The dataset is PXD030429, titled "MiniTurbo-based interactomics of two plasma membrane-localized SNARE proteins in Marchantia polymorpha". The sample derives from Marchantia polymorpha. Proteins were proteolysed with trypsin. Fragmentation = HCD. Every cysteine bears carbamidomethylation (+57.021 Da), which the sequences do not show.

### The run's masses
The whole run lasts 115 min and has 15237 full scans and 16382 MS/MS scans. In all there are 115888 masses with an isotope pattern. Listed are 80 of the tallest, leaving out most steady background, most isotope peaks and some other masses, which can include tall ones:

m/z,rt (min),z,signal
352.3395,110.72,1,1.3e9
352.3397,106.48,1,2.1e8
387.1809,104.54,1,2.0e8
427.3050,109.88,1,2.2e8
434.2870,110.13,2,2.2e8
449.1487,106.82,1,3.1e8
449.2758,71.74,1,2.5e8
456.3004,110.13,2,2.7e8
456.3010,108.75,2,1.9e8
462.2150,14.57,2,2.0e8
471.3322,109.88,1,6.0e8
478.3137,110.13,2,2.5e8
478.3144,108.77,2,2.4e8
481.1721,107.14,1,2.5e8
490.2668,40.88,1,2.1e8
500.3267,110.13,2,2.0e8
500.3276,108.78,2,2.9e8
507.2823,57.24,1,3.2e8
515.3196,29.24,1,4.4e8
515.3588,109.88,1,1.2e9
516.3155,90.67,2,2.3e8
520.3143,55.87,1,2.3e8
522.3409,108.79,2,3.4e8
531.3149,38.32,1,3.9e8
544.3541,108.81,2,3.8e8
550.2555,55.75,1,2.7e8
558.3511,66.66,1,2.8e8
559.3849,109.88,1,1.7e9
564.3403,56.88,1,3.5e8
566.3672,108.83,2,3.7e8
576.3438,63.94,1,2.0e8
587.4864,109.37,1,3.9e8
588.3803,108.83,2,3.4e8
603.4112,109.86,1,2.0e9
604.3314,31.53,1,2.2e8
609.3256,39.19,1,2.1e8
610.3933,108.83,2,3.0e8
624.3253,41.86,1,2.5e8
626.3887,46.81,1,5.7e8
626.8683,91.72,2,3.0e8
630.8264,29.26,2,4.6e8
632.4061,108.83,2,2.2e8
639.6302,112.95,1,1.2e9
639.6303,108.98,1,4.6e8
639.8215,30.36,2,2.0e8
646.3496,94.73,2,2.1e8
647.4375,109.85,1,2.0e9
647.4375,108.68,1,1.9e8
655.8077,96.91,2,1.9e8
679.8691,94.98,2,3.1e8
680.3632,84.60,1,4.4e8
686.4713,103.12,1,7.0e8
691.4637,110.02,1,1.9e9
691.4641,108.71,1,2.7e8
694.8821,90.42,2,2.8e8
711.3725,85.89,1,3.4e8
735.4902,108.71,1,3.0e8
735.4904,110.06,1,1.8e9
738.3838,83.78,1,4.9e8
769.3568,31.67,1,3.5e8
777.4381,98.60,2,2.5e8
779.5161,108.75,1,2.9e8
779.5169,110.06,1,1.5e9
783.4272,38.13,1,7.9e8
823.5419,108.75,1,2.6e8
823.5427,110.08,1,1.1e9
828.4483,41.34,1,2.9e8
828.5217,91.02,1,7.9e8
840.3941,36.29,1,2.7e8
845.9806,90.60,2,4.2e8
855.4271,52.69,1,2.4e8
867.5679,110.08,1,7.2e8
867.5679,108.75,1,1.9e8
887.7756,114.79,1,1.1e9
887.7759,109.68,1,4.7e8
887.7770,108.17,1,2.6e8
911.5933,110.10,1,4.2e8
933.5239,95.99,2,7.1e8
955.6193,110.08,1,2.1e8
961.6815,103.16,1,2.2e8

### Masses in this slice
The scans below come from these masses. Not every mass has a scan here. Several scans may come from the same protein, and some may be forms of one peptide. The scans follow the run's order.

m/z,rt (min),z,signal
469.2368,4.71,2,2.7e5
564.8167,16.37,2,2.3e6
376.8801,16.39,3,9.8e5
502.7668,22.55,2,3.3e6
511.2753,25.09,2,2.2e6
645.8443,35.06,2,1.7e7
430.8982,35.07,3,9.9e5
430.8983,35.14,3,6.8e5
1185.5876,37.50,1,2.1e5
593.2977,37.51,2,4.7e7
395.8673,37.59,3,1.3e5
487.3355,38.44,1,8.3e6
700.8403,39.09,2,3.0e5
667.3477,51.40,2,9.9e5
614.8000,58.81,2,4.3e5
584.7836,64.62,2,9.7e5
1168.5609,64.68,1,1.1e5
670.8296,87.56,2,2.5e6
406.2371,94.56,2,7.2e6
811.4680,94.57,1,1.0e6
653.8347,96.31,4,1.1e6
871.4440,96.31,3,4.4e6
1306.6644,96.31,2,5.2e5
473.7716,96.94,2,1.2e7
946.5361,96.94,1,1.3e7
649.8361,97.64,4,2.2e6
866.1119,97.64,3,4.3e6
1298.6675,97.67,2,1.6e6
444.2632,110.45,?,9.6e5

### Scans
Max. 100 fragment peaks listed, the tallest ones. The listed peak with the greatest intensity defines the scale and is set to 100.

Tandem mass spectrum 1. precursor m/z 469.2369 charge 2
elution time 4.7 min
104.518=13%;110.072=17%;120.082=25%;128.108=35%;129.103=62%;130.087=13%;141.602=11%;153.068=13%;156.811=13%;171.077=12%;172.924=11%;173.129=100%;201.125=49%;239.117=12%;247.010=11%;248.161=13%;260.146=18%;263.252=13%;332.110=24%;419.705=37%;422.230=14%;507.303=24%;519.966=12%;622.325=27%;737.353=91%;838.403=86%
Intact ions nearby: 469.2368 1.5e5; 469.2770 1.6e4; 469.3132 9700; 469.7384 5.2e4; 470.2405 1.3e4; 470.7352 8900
Peak labels:
- y2, 248.161
- y4, 507.303
- y5, 622.325
- y6, 737.353
- y7, 838.403
- y7^2, 419.705
- b2, 201.125
- y1-18, 129.103
- y1-17, 130.087
- a2, 173.129
- int MK, 260.146
- int TDD, 332.110
Best match: VTDDMKTK, 99%

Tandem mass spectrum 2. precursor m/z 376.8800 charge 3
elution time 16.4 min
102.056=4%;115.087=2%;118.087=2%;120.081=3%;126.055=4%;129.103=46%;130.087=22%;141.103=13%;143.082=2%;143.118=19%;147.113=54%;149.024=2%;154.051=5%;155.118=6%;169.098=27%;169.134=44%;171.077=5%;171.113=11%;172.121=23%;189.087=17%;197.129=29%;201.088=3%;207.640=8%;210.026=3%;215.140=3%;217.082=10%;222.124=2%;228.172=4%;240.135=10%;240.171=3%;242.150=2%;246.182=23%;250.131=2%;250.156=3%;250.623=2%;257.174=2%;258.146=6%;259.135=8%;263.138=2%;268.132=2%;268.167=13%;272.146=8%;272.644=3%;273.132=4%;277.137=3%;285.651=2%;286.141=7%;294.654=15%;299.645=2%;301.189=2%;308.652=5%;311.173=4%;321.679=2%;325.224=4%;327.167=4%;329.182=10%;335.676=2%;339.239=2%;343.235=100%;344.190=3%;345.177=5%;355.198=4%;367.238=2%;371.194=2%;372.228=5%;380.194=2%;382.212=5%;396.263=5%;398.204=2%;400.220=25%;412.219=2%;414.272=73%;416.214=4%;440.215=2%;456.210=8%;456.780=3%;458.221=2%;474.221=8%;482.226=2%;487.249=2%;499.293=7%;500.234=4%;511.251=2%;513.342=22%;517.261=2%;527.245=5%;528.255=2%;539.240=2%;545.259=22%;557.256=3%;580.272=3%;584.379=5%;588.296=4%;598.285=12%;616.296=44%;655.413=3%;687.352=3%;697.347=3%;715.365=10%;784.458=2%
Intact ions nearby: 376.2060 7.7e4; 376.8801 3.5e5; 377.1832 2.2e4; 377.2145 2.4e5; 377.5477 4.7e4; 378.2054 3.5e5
Peak labels:
- y1, 147.113
- y2, 246.182
- y3, 343.235
- y3^2, 172.121
- y4, 414.272
- y4^2, 207.640
- y5, 513.342
- y5^2, 257.174
- y6, 584.379
- y7, 655.413
- y8, 784.458
- y9^2, 456.780
- b2, 217.082
- b3, 345.177
- b4, 474.221
- b5, 545.259
- b5^2, 273.132
- b6, 616.296
- b6^2, 308.652
- b7, 715.365
- y1-18, 129.103
- y1-17, 130.087
- y2-18, 228.172
- y3-18, 325.224
- y4-18, 396.263
- b3-18, 327.167
- b4-18, 456.210
- b5-18, 527.245
- b6-18, 598.285
- b6-18^2, 299.645
- b7-18, 697.347
- a2, 189.087
- a5, 517.261
- a6, 588.296
- int AA-28, 115.087
- int AP-28, 141.103
- int AA, 143.082
- int AV-28, 143.118
- int AP, 169.098
- int PV-28, 169.134
- int AV, 171.113
- int PV, 197.129
- int EA, 201.088
- int EK-18, 240.135
- int AAV, 242.150
- int EK, 258.146
- int VAP, 268.167
- int KEA-18, 311.173
- int KEA, 329.182
- int VAPV, 367.238
- int EAAV, 371.194
- int KEAA, 400.220
- imm(E), 102.056
Best match: SEKEAAVAPVK, 99%

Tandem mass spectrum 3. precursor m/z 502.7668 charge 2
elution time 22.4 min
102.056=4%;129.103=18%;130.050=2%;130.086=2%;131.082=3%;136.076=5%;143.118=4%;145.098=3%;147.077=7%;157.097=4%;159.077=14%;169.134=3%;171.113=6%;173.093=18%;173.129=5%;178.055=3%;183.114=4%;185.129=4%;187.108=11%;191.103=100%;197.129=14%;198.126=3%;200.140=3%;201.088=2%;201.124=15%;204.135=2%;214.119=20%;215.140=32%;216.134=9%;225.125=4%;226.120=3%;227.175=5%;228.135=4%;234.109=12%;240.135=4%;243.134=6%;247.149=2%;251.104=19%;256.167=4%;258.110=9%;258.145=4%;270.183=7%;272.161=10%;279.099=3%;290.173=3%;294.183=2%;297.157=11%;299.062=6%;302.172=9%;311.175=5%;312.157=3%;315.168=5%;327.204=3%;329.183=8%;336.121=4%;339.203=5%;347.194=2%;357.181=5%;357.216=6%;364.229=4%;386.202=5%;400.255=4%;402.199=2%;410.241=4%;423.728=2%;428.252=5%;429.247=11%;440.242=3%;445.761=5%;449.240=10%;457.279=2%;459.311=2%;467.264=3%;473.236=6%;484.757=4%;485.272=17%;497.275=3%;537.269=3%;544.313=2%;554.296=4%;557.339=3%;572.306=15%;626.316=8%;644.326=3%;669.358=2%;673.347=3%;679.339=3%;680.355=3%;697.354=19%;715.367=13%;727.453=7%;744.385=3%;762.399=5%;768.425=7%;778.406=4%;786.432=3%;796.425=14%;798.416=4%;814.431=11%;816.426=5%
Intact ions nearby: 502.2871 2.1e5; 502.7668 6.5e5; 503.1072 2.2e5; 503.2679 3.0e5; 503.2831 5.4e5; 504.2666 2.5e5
Peak labels:
- y2, 191.103
- y3, 290.173
- y8, 762.399
- b2, 243.134
- b5^2, 258.145
- b6, 644.326
- b7, 715.367
- b8, 814.431
- y2-18, 173.093
- y3-18, 272.161
- y7-18^2, 329.183
- y8-18, 744.385
- b2-18, 225.125
- b3-18, 312.157
- b5-18, 497.275
- b6-18, 626.316
- b7-18, 697.354
- b8-18, 796.425
- b9-18^2, 449.240
- a1, 102.056
- a2, 215.140
- a3, 302.172
- a8, 786.432
- int AV-28, 143.118
- int AV, 171.113
- int LS-28, 173.129
- int LS-18, 183.114
- int SK-18, 198.126
- int EA, 201.088
- int LS, 201.124
- int SK, 216.134
- int GEA, 258.110
- int KGE-18, 297.157
- int KGE, 315.168
- int KGEA, 386.202
- int SKGE, 402.199
Best match: ELSKGEAVTA, 99%

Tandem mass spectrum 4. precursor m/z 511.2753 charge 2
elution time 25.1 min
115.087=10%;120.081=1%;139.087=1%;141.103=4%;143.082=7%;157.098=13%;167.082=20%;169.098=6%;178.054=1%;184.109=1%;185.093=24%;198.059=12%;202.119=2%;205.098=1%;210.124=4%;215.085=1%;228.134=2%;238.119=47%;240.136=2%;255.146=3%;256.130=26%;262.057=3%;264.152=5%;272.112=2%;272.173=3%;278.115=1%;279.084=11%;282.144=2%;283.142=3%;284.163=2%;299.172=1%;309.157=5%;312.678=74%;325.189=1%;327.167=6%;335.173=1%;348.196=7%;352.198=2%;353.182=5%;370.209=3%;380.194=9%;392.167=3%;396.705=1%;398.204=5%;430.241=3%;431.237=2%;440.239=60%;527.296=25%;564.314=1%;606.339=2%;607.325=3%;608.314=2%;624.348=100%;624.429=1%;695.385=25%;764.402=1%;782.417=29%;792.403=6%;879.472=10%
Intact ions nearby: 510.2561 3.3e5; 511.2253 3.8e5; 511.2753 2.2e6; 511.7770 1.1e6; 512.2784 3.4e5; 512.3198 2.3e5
Peak labels:
- y2, 272.173
- y4, 430.241
- y5, 527.296
- y5^2, 264.152
- y6, 624.348
- y6^2, 312.678
- y7, 695.385
- y7^2, 348.196
- y8, 782.417
- y9, 879.472
- y9^2, 440.239
- b2, 143.082
- b3, 240.136
- b4, 327.167
- b5, 398.204
- y2-17, 255.146
- y6-18, 606.339
- y6-17, 607.325
- y8-18, 764.402
- y9-18^2, 431.237
- b4-18, 309.157
- b5-18, 380.194
- a2, 115.087
- a4, 299.172
- a5, 370.209
- int AP-28, 141.103
- int PS-28, 157.098
- int PS-18, 167.082
- int AP, 169.098
- int PS, 185.093
- int APS-18, 238.119
- int APS, 256.130
- int PPS, 282.144
- int PSAP, 353.182
Best match: AAPSAPPSAPR, 99%

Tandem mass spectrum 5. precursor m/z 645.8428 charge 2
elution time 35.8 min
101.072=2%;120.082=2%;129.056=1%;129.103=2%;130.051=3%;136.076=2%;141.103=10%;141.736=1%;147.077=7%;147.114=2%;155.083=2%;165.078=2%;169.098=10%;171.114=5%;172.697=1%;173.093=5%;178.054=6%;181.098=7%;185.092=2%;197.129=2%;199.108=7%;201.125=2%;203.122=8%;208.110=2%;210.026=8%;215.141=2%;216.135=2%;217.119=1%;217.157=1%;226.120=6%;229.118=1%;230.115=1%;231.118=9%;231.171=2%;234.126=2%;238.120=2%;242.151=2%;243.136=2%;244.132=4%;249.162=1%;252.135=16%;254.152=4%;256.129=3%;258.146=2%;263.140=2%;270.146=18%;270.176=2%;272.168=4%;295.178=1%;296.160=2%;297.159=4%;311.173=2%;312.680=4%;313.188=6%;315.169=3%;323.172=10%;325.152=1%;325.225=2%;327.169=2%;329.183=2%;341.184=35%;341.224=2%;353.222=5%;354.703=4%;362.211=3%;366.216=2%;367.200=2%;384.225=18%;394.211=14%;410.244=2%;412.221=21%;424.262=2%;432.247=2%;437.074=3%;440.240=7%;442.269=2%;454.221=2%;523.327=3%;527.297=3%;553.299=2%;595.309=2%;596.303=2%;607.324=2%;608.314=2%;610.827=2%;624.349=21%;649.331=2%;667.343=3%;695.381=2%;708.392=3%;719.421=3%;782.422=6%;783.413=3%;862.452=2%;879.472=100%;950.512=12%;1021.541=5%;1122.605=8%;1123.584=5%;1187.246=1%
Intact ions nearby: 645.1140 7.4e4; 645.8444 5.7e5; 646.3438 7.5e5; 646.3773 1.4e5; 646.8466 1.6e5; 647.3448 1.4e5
Relative to scan 4, the neutral mass is about 269.13 Da heavier. The peaks in common include that scan's y2, y5, y6, y7, y8, y9 and y9^2. Shifted by that mass: that scan's b2 to 412.221 (b5 here), b4 to 596.303 (b7 here), b5 to 667.343 (b8 here).
Peak labels:
- y2, 272.168
- y5, 527.297
- y6, 624.349
- y7, 695.381
- y8, 782.422
- y9, 879.472
- y9^2, 440.240
- y10, 950.512
- y11, 1021.541
- y12, 1122.605
- b2, 169.098
- b3, 270.146
- b4, 341.184
- b5, 412.221
- b7, 596.303
- b8, 667.343
- y6-17, 607.324
- y9-17, 862.452
- b3-18, 252.135
- b4-18, 323.172
- b5-18, 394.211
- b8-18, 649.331
- a2, 141.103
- a3, 242.151
- a4, 313.188
- a5, 384.225
- int TA-18, 155.083
- int PT-28, 171.114
- int TA, 173.093
- int PT-18, 181.098
- int PS, 185.092
- int PT, 199.108
- int TAA-18, 226.120
- int APS-18, 238.120
- int TAA, 244.132
- int APS, 256.129
- int AAPS, 327.169
Best match: APTAAPSAPPSAPR, 99%

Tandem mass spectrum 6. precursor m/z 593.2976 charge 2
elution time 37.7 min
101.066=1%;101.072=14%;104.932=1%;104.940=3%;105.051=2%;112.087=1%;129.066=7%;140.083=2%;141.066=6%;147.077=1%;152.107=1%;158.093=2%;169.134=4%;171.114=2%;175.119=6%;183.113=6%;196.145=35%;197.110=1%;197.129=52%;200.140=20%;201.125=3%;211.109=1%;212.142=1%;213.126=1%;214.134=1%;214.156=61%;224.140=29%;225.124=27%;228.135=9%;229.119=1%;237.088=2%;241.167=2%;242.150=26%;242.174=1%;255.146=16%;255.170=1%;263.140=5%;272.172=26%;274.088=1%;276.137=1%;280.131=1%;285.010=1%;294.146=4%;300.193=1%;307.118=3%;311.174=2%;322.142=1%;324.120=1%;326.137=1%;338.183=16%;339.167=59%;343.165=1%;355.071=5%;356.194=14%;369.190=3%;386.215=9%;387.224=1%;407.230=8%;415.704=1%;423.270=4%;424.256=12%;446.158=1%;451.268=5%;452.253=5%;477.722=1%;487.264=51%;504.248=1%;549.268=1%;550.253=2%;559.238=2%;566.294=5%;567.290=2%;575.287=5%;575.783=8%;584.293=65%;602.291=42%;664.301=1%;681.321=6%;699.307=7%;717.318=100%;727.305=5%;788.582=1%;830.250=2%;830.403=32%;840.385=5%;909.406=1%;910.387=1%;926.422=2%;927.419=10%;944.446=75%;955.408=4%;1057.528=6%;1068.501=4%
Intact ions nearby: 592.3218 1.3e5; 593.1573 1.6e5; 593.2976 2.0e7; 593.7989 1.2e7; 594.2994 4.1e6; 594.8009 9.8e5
Peak labels:
- y1, 175.119
- y2, 272.172
- y3, 386.215
- y4, 487.264
- y5, 602.291
- y6, 717.318
- y7, 830.403
- y7^2, 415.704
- y8, 944.446
- y9, 1057.528
- b2, 242.150
- b3, 356.194
- y1-17, 158.093
- y2-17, 255.146
- y3-17, 369.190
- y6-18, 699.307
- y8-17, 927.419
- b2-18, 224.140
- b2-17, 225.124
- b3-18, 338.183
- b3-17, 339.167
- b4-18, 451.268
- b4-17, 452.253
- b5-18, 566.294
- b6-18, 681.321
- a1, 101.072
- a2, 214.156
- int LN-28, 200.140
- int ID-28, 201.125
- int LN, 228.135
- int ID, 229.119
- int NID, 343.165
- imm(R-17), 112.087
Best match: QLNIDDTNPR, 99%

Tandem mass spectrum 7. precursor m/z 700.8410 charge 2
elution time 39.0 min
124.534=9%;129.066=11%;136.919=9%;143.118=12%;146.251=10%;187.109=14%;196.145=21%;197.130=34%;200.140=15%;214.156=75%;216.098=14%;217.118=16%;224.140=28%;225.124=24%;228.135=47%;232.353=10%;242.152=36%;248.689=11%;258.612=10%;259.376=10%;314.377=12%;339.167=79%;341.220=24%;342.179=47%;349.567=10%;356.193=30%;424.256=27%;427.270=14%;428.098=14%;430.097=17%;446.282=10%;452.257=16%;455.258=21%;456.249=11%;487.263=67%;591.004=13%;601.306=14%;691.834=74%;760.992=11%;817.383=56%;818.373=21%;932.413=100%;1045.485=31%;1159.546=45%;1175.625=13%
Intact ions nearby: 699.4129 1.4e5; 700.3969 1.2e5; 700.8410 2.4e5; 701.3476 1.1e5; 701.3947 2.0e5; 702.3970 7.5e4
Against scan 6, this peptide measures about 215.09 Da heavier. Recurring here: scan 6's b2 and b3. Moved by the same mass: scan 6's y2 to 487.263 (y4 here), y3 to 601.306 (y5 here), y5 to 817.383 (y7 here), y6 to 932.413 (y8 here), y7 to 1045.485 (y9 here).
Peak labels:
- y4, 487.263
- y5, 601.306
- y7, 817.383
- y8, 932.413
- y9, 1045.485
- y10, 1159.546
- b2, 242.152
- b3, 356.193
- y2-18, 216.098
- b2-18, 224.140
- b2-17, 225.124
- b3-17, 339.167
- b4-17, 452.257
- a2, 214.156
- p-18^2, 691.834
- int LN-28, 200.140
- int LN, 228.135
- int LNI, 341.220
- int LNID, 456.249
Best match: QLNIDDTNPRQS, 99%

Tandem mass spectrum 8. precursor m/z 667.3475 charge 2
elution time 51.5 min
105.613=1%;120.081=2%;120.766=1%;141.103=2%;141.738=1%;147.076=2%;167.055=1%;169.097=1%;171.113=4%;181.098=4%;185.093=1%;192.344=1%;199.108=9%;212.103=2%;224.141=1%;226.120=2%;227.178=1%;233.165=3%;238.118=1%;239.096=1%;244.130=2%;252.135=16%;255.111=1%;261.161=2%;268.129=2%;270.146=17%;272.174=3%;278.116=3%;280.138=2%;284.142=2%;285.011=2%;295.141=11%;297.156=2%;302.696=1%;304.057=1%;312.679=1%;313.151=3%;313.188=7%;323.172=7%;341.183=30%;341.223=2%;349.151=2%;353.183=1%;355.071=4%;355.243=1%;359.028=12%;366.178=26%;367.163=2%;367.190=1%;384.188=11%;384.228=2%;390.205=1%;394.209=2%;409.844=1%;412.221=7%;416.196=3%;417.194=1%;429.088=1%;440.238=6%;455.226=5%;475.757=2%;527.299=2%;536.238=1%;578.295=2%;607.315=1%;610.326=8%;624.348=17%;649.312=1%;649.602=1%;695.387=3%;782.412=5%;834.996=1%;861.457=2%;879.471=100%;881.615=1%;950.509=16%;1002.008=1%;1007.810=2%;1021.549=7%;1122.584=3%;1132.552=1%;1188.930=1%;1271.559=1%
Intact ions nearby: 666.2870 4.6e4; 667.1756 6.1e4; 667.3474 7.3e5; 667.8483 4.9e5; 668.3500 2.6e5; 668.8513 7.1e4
Against scan 5, this peptide measures about 43.01 Da heavier. Shared peaks include that scan's y6, y7, y8, y9, y9^2, y10, y11 and y12. Shifted by that mass: scan 5's b2 to 212.103, b3 to 313.151, b4 to 384.188, b5 to 455.226.
Peak labels:
- y2, 272.174
- y5, 527.299
- y6, 624.348
- y7, 695.387
- y8, 782.412
- y9, 879.471
- y9^2, 440.238
- y10, 950.509
- y10^2, 475.757
- y11, 1021.549
- y12, 1122.584
- y13^2, 610.326
- b2, 212.103
- b3, 313.151
- b4, 384.188
- b5, 455.226
- y6-17, 607.315
- y9-18, 861.457
- b3-18, 295.141
- b4-18, 366.178
- int AP-28, 141.103
- int AP, 169.097
- int PT-28, 171.113
- int PT-18, 181.098
- int PS, 185.093
- int PT, 199.108
- int TAA-18, 226.120
- int TAA, 244.130
- int PTA-18, 252.135
- int PTA, 270.146
- int PTAA, 341.183
- int PSAP, 353.183
Best match: (+43.01)-APTAAPSAPPSAPR, 85%

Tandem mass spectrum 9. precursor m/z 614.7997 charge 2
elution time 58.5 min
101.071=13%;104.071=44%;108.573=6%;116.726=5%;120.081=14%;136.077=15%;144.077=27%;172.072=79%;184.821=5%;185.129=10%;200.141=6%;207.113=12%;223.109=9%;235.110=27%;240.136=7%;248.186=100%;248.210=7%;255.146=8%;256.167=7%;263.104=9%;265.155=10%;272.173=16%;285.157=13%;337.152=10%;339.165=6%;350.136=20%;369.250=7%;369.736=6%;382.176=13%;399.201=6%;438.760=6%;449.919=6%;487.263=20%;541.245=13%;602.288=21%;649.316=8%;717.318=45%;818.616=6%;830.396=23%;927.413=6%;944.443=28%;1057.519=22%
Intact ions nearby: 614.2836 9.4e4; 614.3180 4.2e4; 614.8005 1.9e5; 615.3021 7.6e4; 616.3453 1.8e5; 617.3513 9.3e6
Against scan 6, the neutral mass is about 43.00 Da heavier. The peaks in common include that scan's y2, y4, y5, y6, y7, y8 and y9. Moved by the same mass: scan 6's b2 to 285.157, b3 to 399.201.
Peak labels:
- y2, 272.173
- y4, 487.263
- y5, 602.288
- y6, 717.318
- y7, 830.396
- y8, 944.443
- y9, 1057.519
- b1, 172.072
- b2, 285.157
- b3, 399.201
- y2-17, 255.146
- y8-17, 927.413
- b3-17, 382.176
- a1, 144.077
- imm(Q), 101.071
Best match: (+43.01)-QLNIDDTNPR, 90%

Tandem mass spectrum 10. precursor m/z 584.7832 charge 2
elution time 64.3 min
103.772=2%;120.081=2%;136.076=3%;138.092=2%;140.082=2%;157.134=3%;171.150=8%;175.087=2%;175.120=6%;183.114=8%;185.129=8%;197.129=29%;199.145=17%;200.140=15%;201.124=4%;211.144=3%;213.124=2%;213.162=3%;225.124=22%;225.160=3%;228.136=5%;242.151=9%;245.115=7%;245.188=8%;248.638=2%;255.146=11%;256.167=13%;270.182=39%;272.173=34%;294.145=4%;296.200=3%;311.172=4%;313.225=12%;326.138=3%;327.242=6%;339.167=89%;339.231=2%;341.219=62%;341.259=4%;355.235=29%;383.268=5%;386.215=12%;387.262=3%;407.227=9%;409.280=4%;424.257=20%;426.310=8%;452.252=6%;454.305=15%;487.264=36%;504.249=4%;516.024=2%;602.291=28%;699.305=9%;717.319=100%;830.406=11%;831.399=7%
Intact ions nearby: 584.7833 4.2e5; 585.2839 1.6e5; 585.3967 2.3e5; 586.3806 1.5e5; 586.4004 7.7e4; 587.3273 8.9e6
Compared with scan 6, this peptide measures about 17.03 Da lighter. The peaks in common include that scan's y1, y2, y3, y4, y5, y6 and y7. Shifted by that mass: scan 6's b2 to 225.124, b3 to 339.167.
Peak labels:
- y1, 175.120
- y2, 272.173
- y3, 386.215
- y4, 487.264
- y5, 602.291
- y6, 717.319
- y7, 830.406
- b2, 225.124
- b3, 339.167
- b4, 452.252
- y2-17, 255.146
- y6-18, 699.305
- a2, 197.129
- a3, 311.172
- a4, 424.257
- int LN-28, 200.140
- int LN, 228.136
- int LNI, 341.219
Best match: (-17.03)-QLNIDDTNPR, 99%

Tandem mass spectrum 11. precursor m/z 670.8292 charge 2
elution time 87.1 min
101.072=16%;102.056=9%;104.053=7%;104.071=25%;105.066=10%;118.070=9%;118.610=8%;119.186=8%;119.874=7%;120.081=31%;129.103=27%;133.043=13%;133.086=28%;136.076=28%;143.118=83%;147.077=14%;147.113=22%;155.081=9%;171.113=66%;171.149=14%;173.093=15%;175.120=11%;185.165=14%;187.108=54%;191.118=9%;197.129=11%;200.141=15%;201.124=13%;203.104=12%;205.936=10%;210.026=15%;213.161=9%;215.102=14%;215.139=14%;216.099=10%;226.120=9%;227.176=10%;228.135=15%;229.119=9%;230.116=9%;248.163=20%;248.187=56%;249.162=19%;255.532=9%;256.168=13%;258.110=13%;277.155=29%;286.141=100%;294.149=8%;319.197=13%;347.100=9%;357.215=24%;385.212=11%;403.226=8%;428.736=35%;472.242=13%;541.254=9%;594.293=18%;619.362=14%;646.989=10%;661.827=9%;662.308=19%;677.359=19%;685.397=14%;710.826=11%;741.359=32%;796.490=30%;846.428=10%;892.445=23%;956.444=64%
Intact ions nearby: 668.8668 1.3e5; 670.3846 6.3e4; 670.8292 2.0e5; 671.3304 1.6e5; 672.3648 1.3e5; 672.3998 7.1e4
Peak labels:
- y1, 147.113
- y2, 248.163
- y3, 319.197
- y6, 594.293
- y7, 741.359
- y9, 956.444
- b2, 171.113
- b3, 286.141
- b4, 385.212
- b5, 472.242
- y1-18, 129.103
- y7-64, 677.359
- a2, 143.118
- a4, 357.215
- p-18^2, 661.827
- p-17^2, 662.308
- imm(Q), 101.072
- imm(M), 104.053
- imm(F), 120.081
Best match: GIDVSQFGM(+15.99)AATK, 99%

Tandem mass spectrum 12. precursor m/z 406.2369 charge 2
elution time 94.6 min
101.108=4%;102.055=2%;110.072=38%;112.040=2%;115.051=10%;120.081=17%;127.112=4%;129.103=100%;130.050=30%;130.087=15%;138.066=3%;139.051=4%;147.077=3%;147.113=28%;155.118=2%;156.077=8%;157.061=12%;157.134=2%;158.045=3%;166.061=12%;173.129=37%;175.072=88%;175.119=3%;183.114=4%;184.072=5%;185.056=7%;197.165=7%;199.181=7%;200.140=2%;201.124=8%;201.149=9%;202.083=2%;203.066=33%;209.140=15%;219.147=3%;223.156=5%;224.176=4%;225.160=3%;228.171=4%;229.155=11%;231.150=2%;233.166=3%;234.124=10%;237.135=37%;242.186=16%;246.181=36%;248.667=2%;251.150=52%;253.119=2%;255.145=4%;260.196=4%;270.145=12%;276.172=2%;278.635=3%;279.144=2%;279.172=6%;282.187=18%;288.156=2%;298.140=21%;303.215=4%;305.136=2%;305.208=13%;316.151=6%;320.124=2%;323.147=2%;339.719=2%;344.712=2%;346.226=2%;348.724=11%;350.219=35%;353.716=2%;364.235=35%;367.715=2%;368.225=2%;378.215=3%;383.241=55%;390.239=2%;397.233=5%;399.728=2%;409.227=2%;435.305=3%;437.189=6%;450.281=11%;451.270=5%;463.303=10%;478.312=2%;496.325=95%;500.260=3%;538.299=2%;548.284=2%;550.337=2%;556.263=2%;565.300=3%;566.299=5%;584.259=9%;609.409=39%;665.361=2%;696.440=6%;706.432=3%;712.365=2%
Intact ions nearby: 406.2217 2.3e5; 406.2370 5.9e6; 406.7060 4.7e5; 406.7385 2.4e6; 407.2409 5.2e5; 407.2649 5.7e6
Peak labels:
- y1, 147.113
- y2, 246.181
- y3, 383.241
- y4, 496.325
- y4^2, 248.667
- y5, 609.409
- y5^2, 305.208
- y6, 696.440
- y6^2, 348.724
- b2, 203.066
- b3, 316.151
- b5, 566.299
- b6, 665.361
- y1-18, 129.103
- y1-17, 130.087
- y2-18, 228.171
- y2-17, 229.155
- y4-18, 478.312
- y6-18^2, 339.719
- b2-18, 185.056
- b3-18, 298.140
- b5-18, 548.284
- a2, 175.072
- a3, 288.156
- a5, 538.299
- p-18^2, 397.233
- int SI-28, 173.129
- int SI-18, 183.114
- int SI, 201.124
- int HV-28, 209.140
- int IH-28, 223.156
- int HV, 237.135
- int IH, 251.150
- int IHV, 350.219
- int IIH, 364.235
- int SIIH, 451.270
- int IIHV, 463.303
- imm(K), 101.108
- imm(H), 110.072
Best match: DSIIHVK, 99%

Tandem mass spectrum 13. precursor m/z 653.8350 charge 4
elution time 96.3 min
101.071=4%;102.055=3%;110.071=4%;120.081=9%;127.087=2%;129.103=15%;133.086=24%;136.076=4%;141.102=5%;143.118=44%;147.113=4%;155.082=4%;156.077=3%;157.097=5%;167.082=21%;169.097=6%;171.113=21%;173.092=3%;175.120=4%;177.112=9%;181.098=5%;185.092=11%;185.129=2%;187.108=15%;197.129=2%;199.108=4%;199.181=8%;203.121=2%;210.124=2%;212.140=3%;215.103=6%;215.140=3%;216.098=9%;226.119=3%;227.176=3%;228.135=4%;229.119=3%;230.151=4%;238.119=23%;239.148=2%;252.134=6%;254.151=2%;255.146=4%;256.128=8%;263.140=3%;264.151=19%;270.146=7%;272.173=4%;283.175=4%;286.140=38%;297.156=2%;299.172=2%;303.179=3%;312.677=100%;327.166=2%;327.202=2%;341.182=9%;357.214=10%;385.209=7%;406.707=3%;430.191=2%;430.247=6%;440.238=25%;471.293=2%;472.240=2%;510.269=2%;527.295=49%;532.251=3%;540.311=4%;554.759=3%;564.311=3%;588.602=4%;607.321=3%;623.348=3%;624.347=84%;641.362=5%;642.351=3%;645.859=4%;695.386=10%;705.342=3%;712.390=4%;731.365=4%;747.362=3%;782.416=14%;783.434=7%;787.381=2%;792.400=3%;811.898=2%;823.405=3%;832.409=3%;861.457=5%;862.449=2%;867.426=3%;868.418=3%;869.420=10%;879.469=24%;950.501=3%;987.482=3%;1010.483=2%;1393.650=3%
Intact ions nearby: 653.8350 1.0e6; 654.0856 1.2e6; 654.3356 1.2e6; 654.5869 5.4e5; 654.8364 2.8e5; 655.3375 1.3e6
Against scan 11, the neutral mass is about 1271.67 Da heavier. Recurring here: scan 11's b2, b3, b4 and b5.
Peak labels:
- y1, 175.120
- y2, 272.173
- y5, 527.295
- y5^2, 264.151
- y6, 624.347
- y6^2, 312.677
- y7, 695.386
- y8, 782.416
- y9, 879.469
- y9^2, 440.238
- y10, 950.501
- b2, 171.113
- b3, 286.140
- b4, 385.209
- b5, 472.240
- b7, 747.362
- b18^2, 867.426
- y2-17, 255.146
- y5-17, 510.269
- y6-17, 607.321
- y9-18, 861.457
- y9-17, 862.449
- b16-18^2, 787.381
- b17-17^2, 823.405
- a2, 143.118
- a4, 357.214
- int AP-28, 141.102
- int AT-18, 155.082
- int PS-28, 157.097
- int PS-18, 167.082
- int AP, 169.097
- int AT, 173.092
- int PT-18, 181.098
- int PS, 185.092
- int VS, 187.108
- int PT, 199.108
- int TK-18, 212.140
- int DV, 215.103
- int SQ, 216.098
- int ID, 229.119
- int TK, 230.151
- int APS-18, 238.119
- int APT-18, 252.134
- int APS, 256.128
- int APT, 270.146
- int AAPS, 327.166
- int APTA, 341.182
- int DVSQ, 430.191
- imm(Q), 101.071
- imm(F), 120.081
Best match: GIDVSQFGM(+15.99)AATKAPTAAPSAPPSAPR, 99%

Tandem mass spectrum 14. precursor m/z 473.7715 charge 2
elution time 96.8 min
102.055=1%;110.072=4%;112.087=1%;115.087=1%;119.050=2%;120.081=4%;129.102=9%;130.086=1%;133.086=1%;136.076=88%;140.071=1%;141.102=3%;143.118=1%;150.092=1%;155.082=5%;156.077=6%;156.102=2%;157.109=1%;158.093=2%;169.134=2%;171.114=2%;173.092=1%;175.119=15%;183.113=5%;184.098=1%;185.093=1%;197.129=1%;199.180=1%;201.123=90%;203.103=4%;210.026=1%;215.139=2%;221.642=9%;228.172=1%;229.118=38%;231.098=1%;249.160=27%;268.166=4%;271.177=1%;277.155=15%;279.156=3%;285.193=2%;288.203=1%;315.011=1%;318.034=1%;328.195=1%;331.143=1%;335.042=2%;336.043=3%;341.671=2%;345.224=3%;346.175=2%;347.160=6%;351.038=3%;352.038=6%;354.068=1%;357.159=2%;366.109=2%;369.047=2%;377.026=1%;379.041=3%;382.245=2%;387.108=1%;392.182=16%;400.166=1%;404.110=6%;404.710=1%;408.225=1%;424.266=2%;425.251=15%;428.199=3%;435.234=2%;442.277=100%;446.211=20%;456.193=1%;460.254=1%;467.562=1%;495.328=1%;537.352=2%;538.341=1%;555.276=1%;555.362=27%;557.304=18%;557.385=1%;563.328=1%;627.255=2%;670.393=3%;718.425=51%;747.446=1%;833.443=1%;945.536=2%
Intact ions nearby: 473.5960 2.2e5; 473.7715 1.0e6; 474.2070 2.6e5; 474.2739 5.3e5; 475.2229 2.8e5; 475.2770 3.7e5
Peak labels:
- y1, 175.119
- y2, 288.203
- y3, 345.224
- y4, 442.277
- y4^2, 221.642
- y5, 555.362
- y6, 718.425
- b2, 229.118
- b3, 392.182
- y1-18, 157.109
- y1-17, 158.093
- y2-17, 271.177
- y3-17, 328.195
- y4-18, 424.266
- y4-17, 425.251
- a2, 201.123
- int GL-28, 143.118
- int PG, 155.082
- int GL, 171.114
- int LY-28, 249.160
- int IPG, 268.166
- int LY, 277.155
- imm(R-17), 112.087
- imm(Y), 136.076
Best match: DLYIPGLR, 99%

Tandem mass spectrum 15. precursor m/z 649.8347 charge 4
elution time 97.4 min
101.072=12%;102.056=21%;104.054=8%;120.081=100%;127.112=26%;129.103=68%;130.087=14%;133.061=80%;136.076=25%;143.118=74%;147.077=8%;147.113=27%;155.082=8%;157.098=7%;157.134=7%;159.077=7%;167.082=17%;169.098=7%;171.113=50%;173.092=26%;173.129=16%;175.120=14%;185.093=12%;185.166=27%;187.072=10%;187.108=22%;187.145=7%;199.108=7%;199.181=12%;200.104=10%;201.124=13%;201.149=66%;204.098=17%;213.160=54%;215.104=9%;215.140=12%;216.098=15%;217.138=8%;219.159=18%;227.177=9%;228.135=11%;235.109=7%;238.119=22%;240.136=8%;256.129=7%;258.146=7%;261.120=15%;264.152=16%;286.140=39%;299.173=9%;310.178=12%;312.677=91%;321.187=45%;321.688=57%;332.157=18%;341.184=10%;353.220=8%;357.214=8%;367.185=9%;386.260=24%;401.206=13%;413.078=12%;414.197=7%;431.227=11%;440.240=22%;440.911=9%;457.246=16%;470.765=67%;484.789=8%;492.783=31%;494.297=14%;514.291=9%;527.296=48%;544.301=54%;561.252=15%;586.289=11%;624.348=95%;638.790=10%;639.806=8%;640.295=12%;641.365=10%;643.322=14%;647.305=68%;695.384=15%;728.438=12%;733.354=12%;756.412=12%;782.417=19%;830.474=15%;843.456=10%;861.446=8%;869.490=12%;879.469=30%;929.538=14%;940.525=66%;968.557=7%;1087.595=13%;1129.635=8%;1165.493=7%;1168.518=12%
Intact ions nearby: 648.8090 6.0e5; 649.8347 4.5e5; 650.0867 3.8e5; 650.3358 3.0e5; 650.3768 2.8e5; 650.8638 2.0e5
Relative to scan 13, this peptide measures about 16.00 Da lighter. Recurring here: scan 13's y5, y5^2, y6, y6^2, y7, y8, y9 and y9^2.
Peak labels:
- y1, 175.120
- y5, 527.296
- y5^2, 264.152
- y6, 624.348
- y6^2, 312.677
- y7, 695.384
- y8, 782.417
- y9, 879.469
- y9^2, 440.240
- b2, 171.113
- b3, 286.140
- a2, 143.118
- a3, 258.146
- int APS-18, 238.119
- int AAP, 240.136
- int APS, 256.129
- int APTA, 341.184
- imm(Q), 101.072
- imm(M), 104.054
- imm(F), 120.081
Best match: GIDVSQFGMAATKAPTAAPSAPPSAPR, 90%

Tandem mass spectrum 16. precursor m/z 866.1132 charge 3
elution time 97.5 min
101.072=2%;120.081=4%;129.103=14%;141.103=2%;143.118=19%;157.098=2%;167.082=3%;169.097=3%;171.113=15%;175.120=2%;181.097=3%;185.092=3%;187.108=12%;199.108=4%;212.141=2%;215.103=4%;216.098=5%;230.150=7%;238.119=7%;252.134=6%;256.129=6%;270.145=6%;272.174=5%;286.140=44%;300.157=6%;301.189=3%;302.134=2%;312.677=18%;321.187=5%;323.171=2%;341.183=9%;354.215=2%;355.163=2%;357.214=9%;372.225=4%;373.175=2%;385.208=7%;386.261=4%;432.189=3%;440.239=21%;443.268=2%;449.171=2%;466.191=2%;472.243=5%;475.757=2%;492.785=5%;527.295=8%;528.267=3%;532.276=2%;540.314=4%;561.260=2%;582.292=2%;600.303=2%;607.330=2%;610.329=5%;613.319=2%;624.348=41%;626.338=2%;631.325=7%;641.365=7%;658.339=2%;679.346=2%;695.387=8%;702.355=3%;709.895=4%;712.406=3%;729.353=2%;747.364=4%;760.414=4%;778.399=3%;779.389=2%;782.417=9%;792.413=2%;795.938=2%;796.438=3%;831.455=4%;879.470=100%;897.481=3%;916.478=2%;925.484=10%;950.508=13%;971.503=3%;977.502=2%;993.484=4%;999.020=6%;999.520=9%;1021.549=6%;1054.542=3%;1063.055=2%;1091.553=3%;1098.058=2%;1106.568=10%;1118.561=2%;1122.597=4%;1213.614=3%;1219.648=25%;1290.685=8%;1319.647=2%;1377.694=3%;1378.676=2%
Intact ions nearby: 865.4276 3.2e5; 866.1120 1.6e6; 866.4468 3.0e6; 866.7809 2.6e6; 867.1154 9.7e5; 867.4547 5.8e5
The same neutral mass as scan 15, in a different charge state and at about the same time. Recurring here: scan 15's y1, y5, y6, y6^2, y7, y8, y9 and y9^2.
Peak labels:
- y1, 175.120
- y2, 272.174
- y5, 527.295
- y6, 624.348
- y6^2, 312.677
- y7, 695.387
- y8, 782.417
- y9, 879.470
- y9^2, 440.239
- y10, 950.508
- y10^2, 475.757
- y11, 1021.549
- y12, 1122.597
- y13, 1219.648
- y13^2, 610.329
- y14, 1290.685
- y15^2, 709.895
- y16^2, 760.414
- y17^2, 795.938
- y18^2, 831.455
- y20^2, 925.484
- y21^2, 999.020
- y22^2, 1063.055
- y23^2, 1106.568
- y25^2, 1213.614
- b2, 171.113
- b3, 286.140
- b4, 385.208
- b5, 472.243
- b6, 600.303
- b7, 747.364
- b14, 1377.694
- y20-18^2, 916.478
- y22-17^2, 1054.542
- y23-17^2, 1098.058
- b6-18, 582.292
- b7-18, 729.353
- b16-18^2, 779.389
- b24-18^2, 1118.561
- a2, 143.118
- a4, 357.214
- int AP-28, 141.103
- int PS-28, 157.098
- int PS-18, 167.082
- int AP, 169.097
- int PT-18, 181.097
- int PS, 185.092
- int VS, 187.108
- int PT, 199.108
- int TK-18, 212.141
- int DV, 215.103
- int SQ, 216.098
- int TK, 230.150
- int APS-18, 238.119
- int APT-18, 252.134
- int APS, 256.129
- int APT, 270.145
- int ATK, 301.189
- int DVS, 302.134
- int APTA, 341.183
- int AATK, 372.225
- imm(Q), 101.072
- imm(F), 120.081
- y17^2 13C, 796.438
- y21^2 13C, 999.520
Best match: GIDVSQFGMAATKAPTAAPSAPPSAPR, 99%

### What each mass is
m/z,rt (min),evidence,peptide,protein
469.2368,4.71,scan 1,VTDDMKTK,C-CAP/cofactor C-like domain-containing protein (A0A176VNS2)
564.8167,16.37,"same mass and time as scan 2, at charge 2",SEKEAAVAPVK,C-CAP/cofactor C-like domain-containing protein (A0A176VNS2)
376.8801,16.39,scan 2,SEKEAAVAPVK,C-CAP/cofactor C-like domain-containing protein (A0A176VNS2)
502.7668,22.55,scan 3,ELSKGEAVTA,C-CAP/cofactor C-like domain-containing protein (A0A176VNS2)
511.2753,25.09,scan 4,AAPSAPPSAPR,C-CAP/cofactor C-like domain-containing protein (A0A176VNS2)
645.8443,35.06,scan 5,APTAAPSAPPSAPR,C-CAP/cofactor C-like domain-containing protein (A0A176VNS2)
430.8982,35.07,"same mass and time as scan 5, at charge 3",APTAAPSAPPSAPR,C-CAP/cofactor C-like domain-containing protein (A0A176VNS2)
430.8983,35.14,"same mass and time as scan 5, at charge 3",APTAAPSAPPSAPR,C-CAP/cofactor C-like domain-containing protein (A0A176VNS2)
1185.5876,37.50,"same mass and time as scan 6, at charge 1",QLNIDDTNPR,C-CAP/cofactor C-like domain-containing protein (A0A176VNS2)
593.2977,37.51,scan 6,QLNIDDTNPR,C-CAP/cofactor C-like domain-containing protein (A0A176VNS2)
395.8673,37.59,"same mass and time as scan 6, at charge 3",QLNIDDTNPR,C-CAP/cofactor C-like domain-containing protein (A0A176VNS2)
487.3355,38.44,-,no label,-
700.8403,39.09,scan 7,QLNIDDTNPRQS,C-CAP/cofactor C-like domain-containing protein (A0A176VNS2)
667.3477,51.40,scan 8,(+43.01)-APTAAPSAPPSAPR,C-CAP/cofactor C-like domain-containing protein (A0A176VNS2)
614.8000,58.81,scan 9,(+43.01)-QLNIDDTNPR,C-CAP/cofactor C-like domain-containing protein (A0A176VNS2)
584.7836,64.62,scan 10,(-17.03)-QLNIDDTNPR,C-CAP/cofactor C-like domain-containing protein (A0A176VNS2)
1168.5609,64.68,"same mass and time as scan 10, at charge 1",(-17.03)-QLNIDDTNPR,C-CAP/cofactor C-like domain-containing protein (A0A176VNS2)
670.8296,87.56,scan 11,GIDVSQFGM(+15.99)AATK,C-CAP/cofactor C-like domain-containing protein (A0A176VNS2)
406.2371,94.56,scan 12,DSIIHVK,C-CAP/cofactor C-like domain-containing protein (A0A176VNS2)
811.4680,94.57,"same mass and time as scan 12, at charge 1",DSIIHVK,C-CAP/cofactor C-like domain-containing protein (A0A176VNS2)
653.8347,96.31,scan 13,GIDVSQFGM(+15.99)AATKAPTAAPSAPPSAPR,C-CAP/cofactor C-like domain-containing protein (A0A176VNS2)
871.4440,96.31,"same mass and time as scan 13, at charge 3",GIDVSQFGM(+15.99)AATKAPTAAPSAPPSAPR,C-CAP/cofactor C-like domain-containing protein (A0A176VNS2)
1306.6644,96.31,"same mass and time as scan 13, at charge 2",GIDVSQFGM(+15.99)AATKAPTAAPSAPPSAPR,C-CAP/cofactor C-like domain-containing protein (A0A176VNS2)
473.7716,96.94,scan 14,DLYIPGLR,C-CAP/cofactor C-like domain-containing protein (A0A176VNS2)
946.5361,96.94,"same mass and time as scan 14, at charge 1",DLYIPGLR,C-CAP/cofactor C-like domain-containing protein (A0A176VNS2)
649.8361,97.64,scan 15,GIDVSQFGMAATKAPTAAPSAPPSAPR,C-CAP/cofactor C-like domain-containing protein (A0A176VNS2)
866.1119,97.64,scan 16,GIDVSQFGMAATKAPTAAPSAPPSAPR,C-CAP/cofactor C-like domain-containing protein (A0A176VNS2)
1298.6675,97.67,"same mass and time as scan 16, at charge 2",GIDVSQFGMAATKAPTAAPSAPPSAPR,C-CAP/cofactor C-like domain-containing protein (A0A176VNS2)
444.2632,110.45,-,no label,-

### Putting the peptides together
- Scans 1, 2, 3, 4, 5, 6, 7, 8, 9, 10, 11, 12, 13, 14, 15 and 16: 11 peptides of C-CAP/cofactor C-like domain-containing protein (AXG93_613s1030, A0A176VNS2). These scans cover residues 214-221, 238-264, 309-318, 323-330, 345-355, 381-392 and 400-406 of its 520 residues.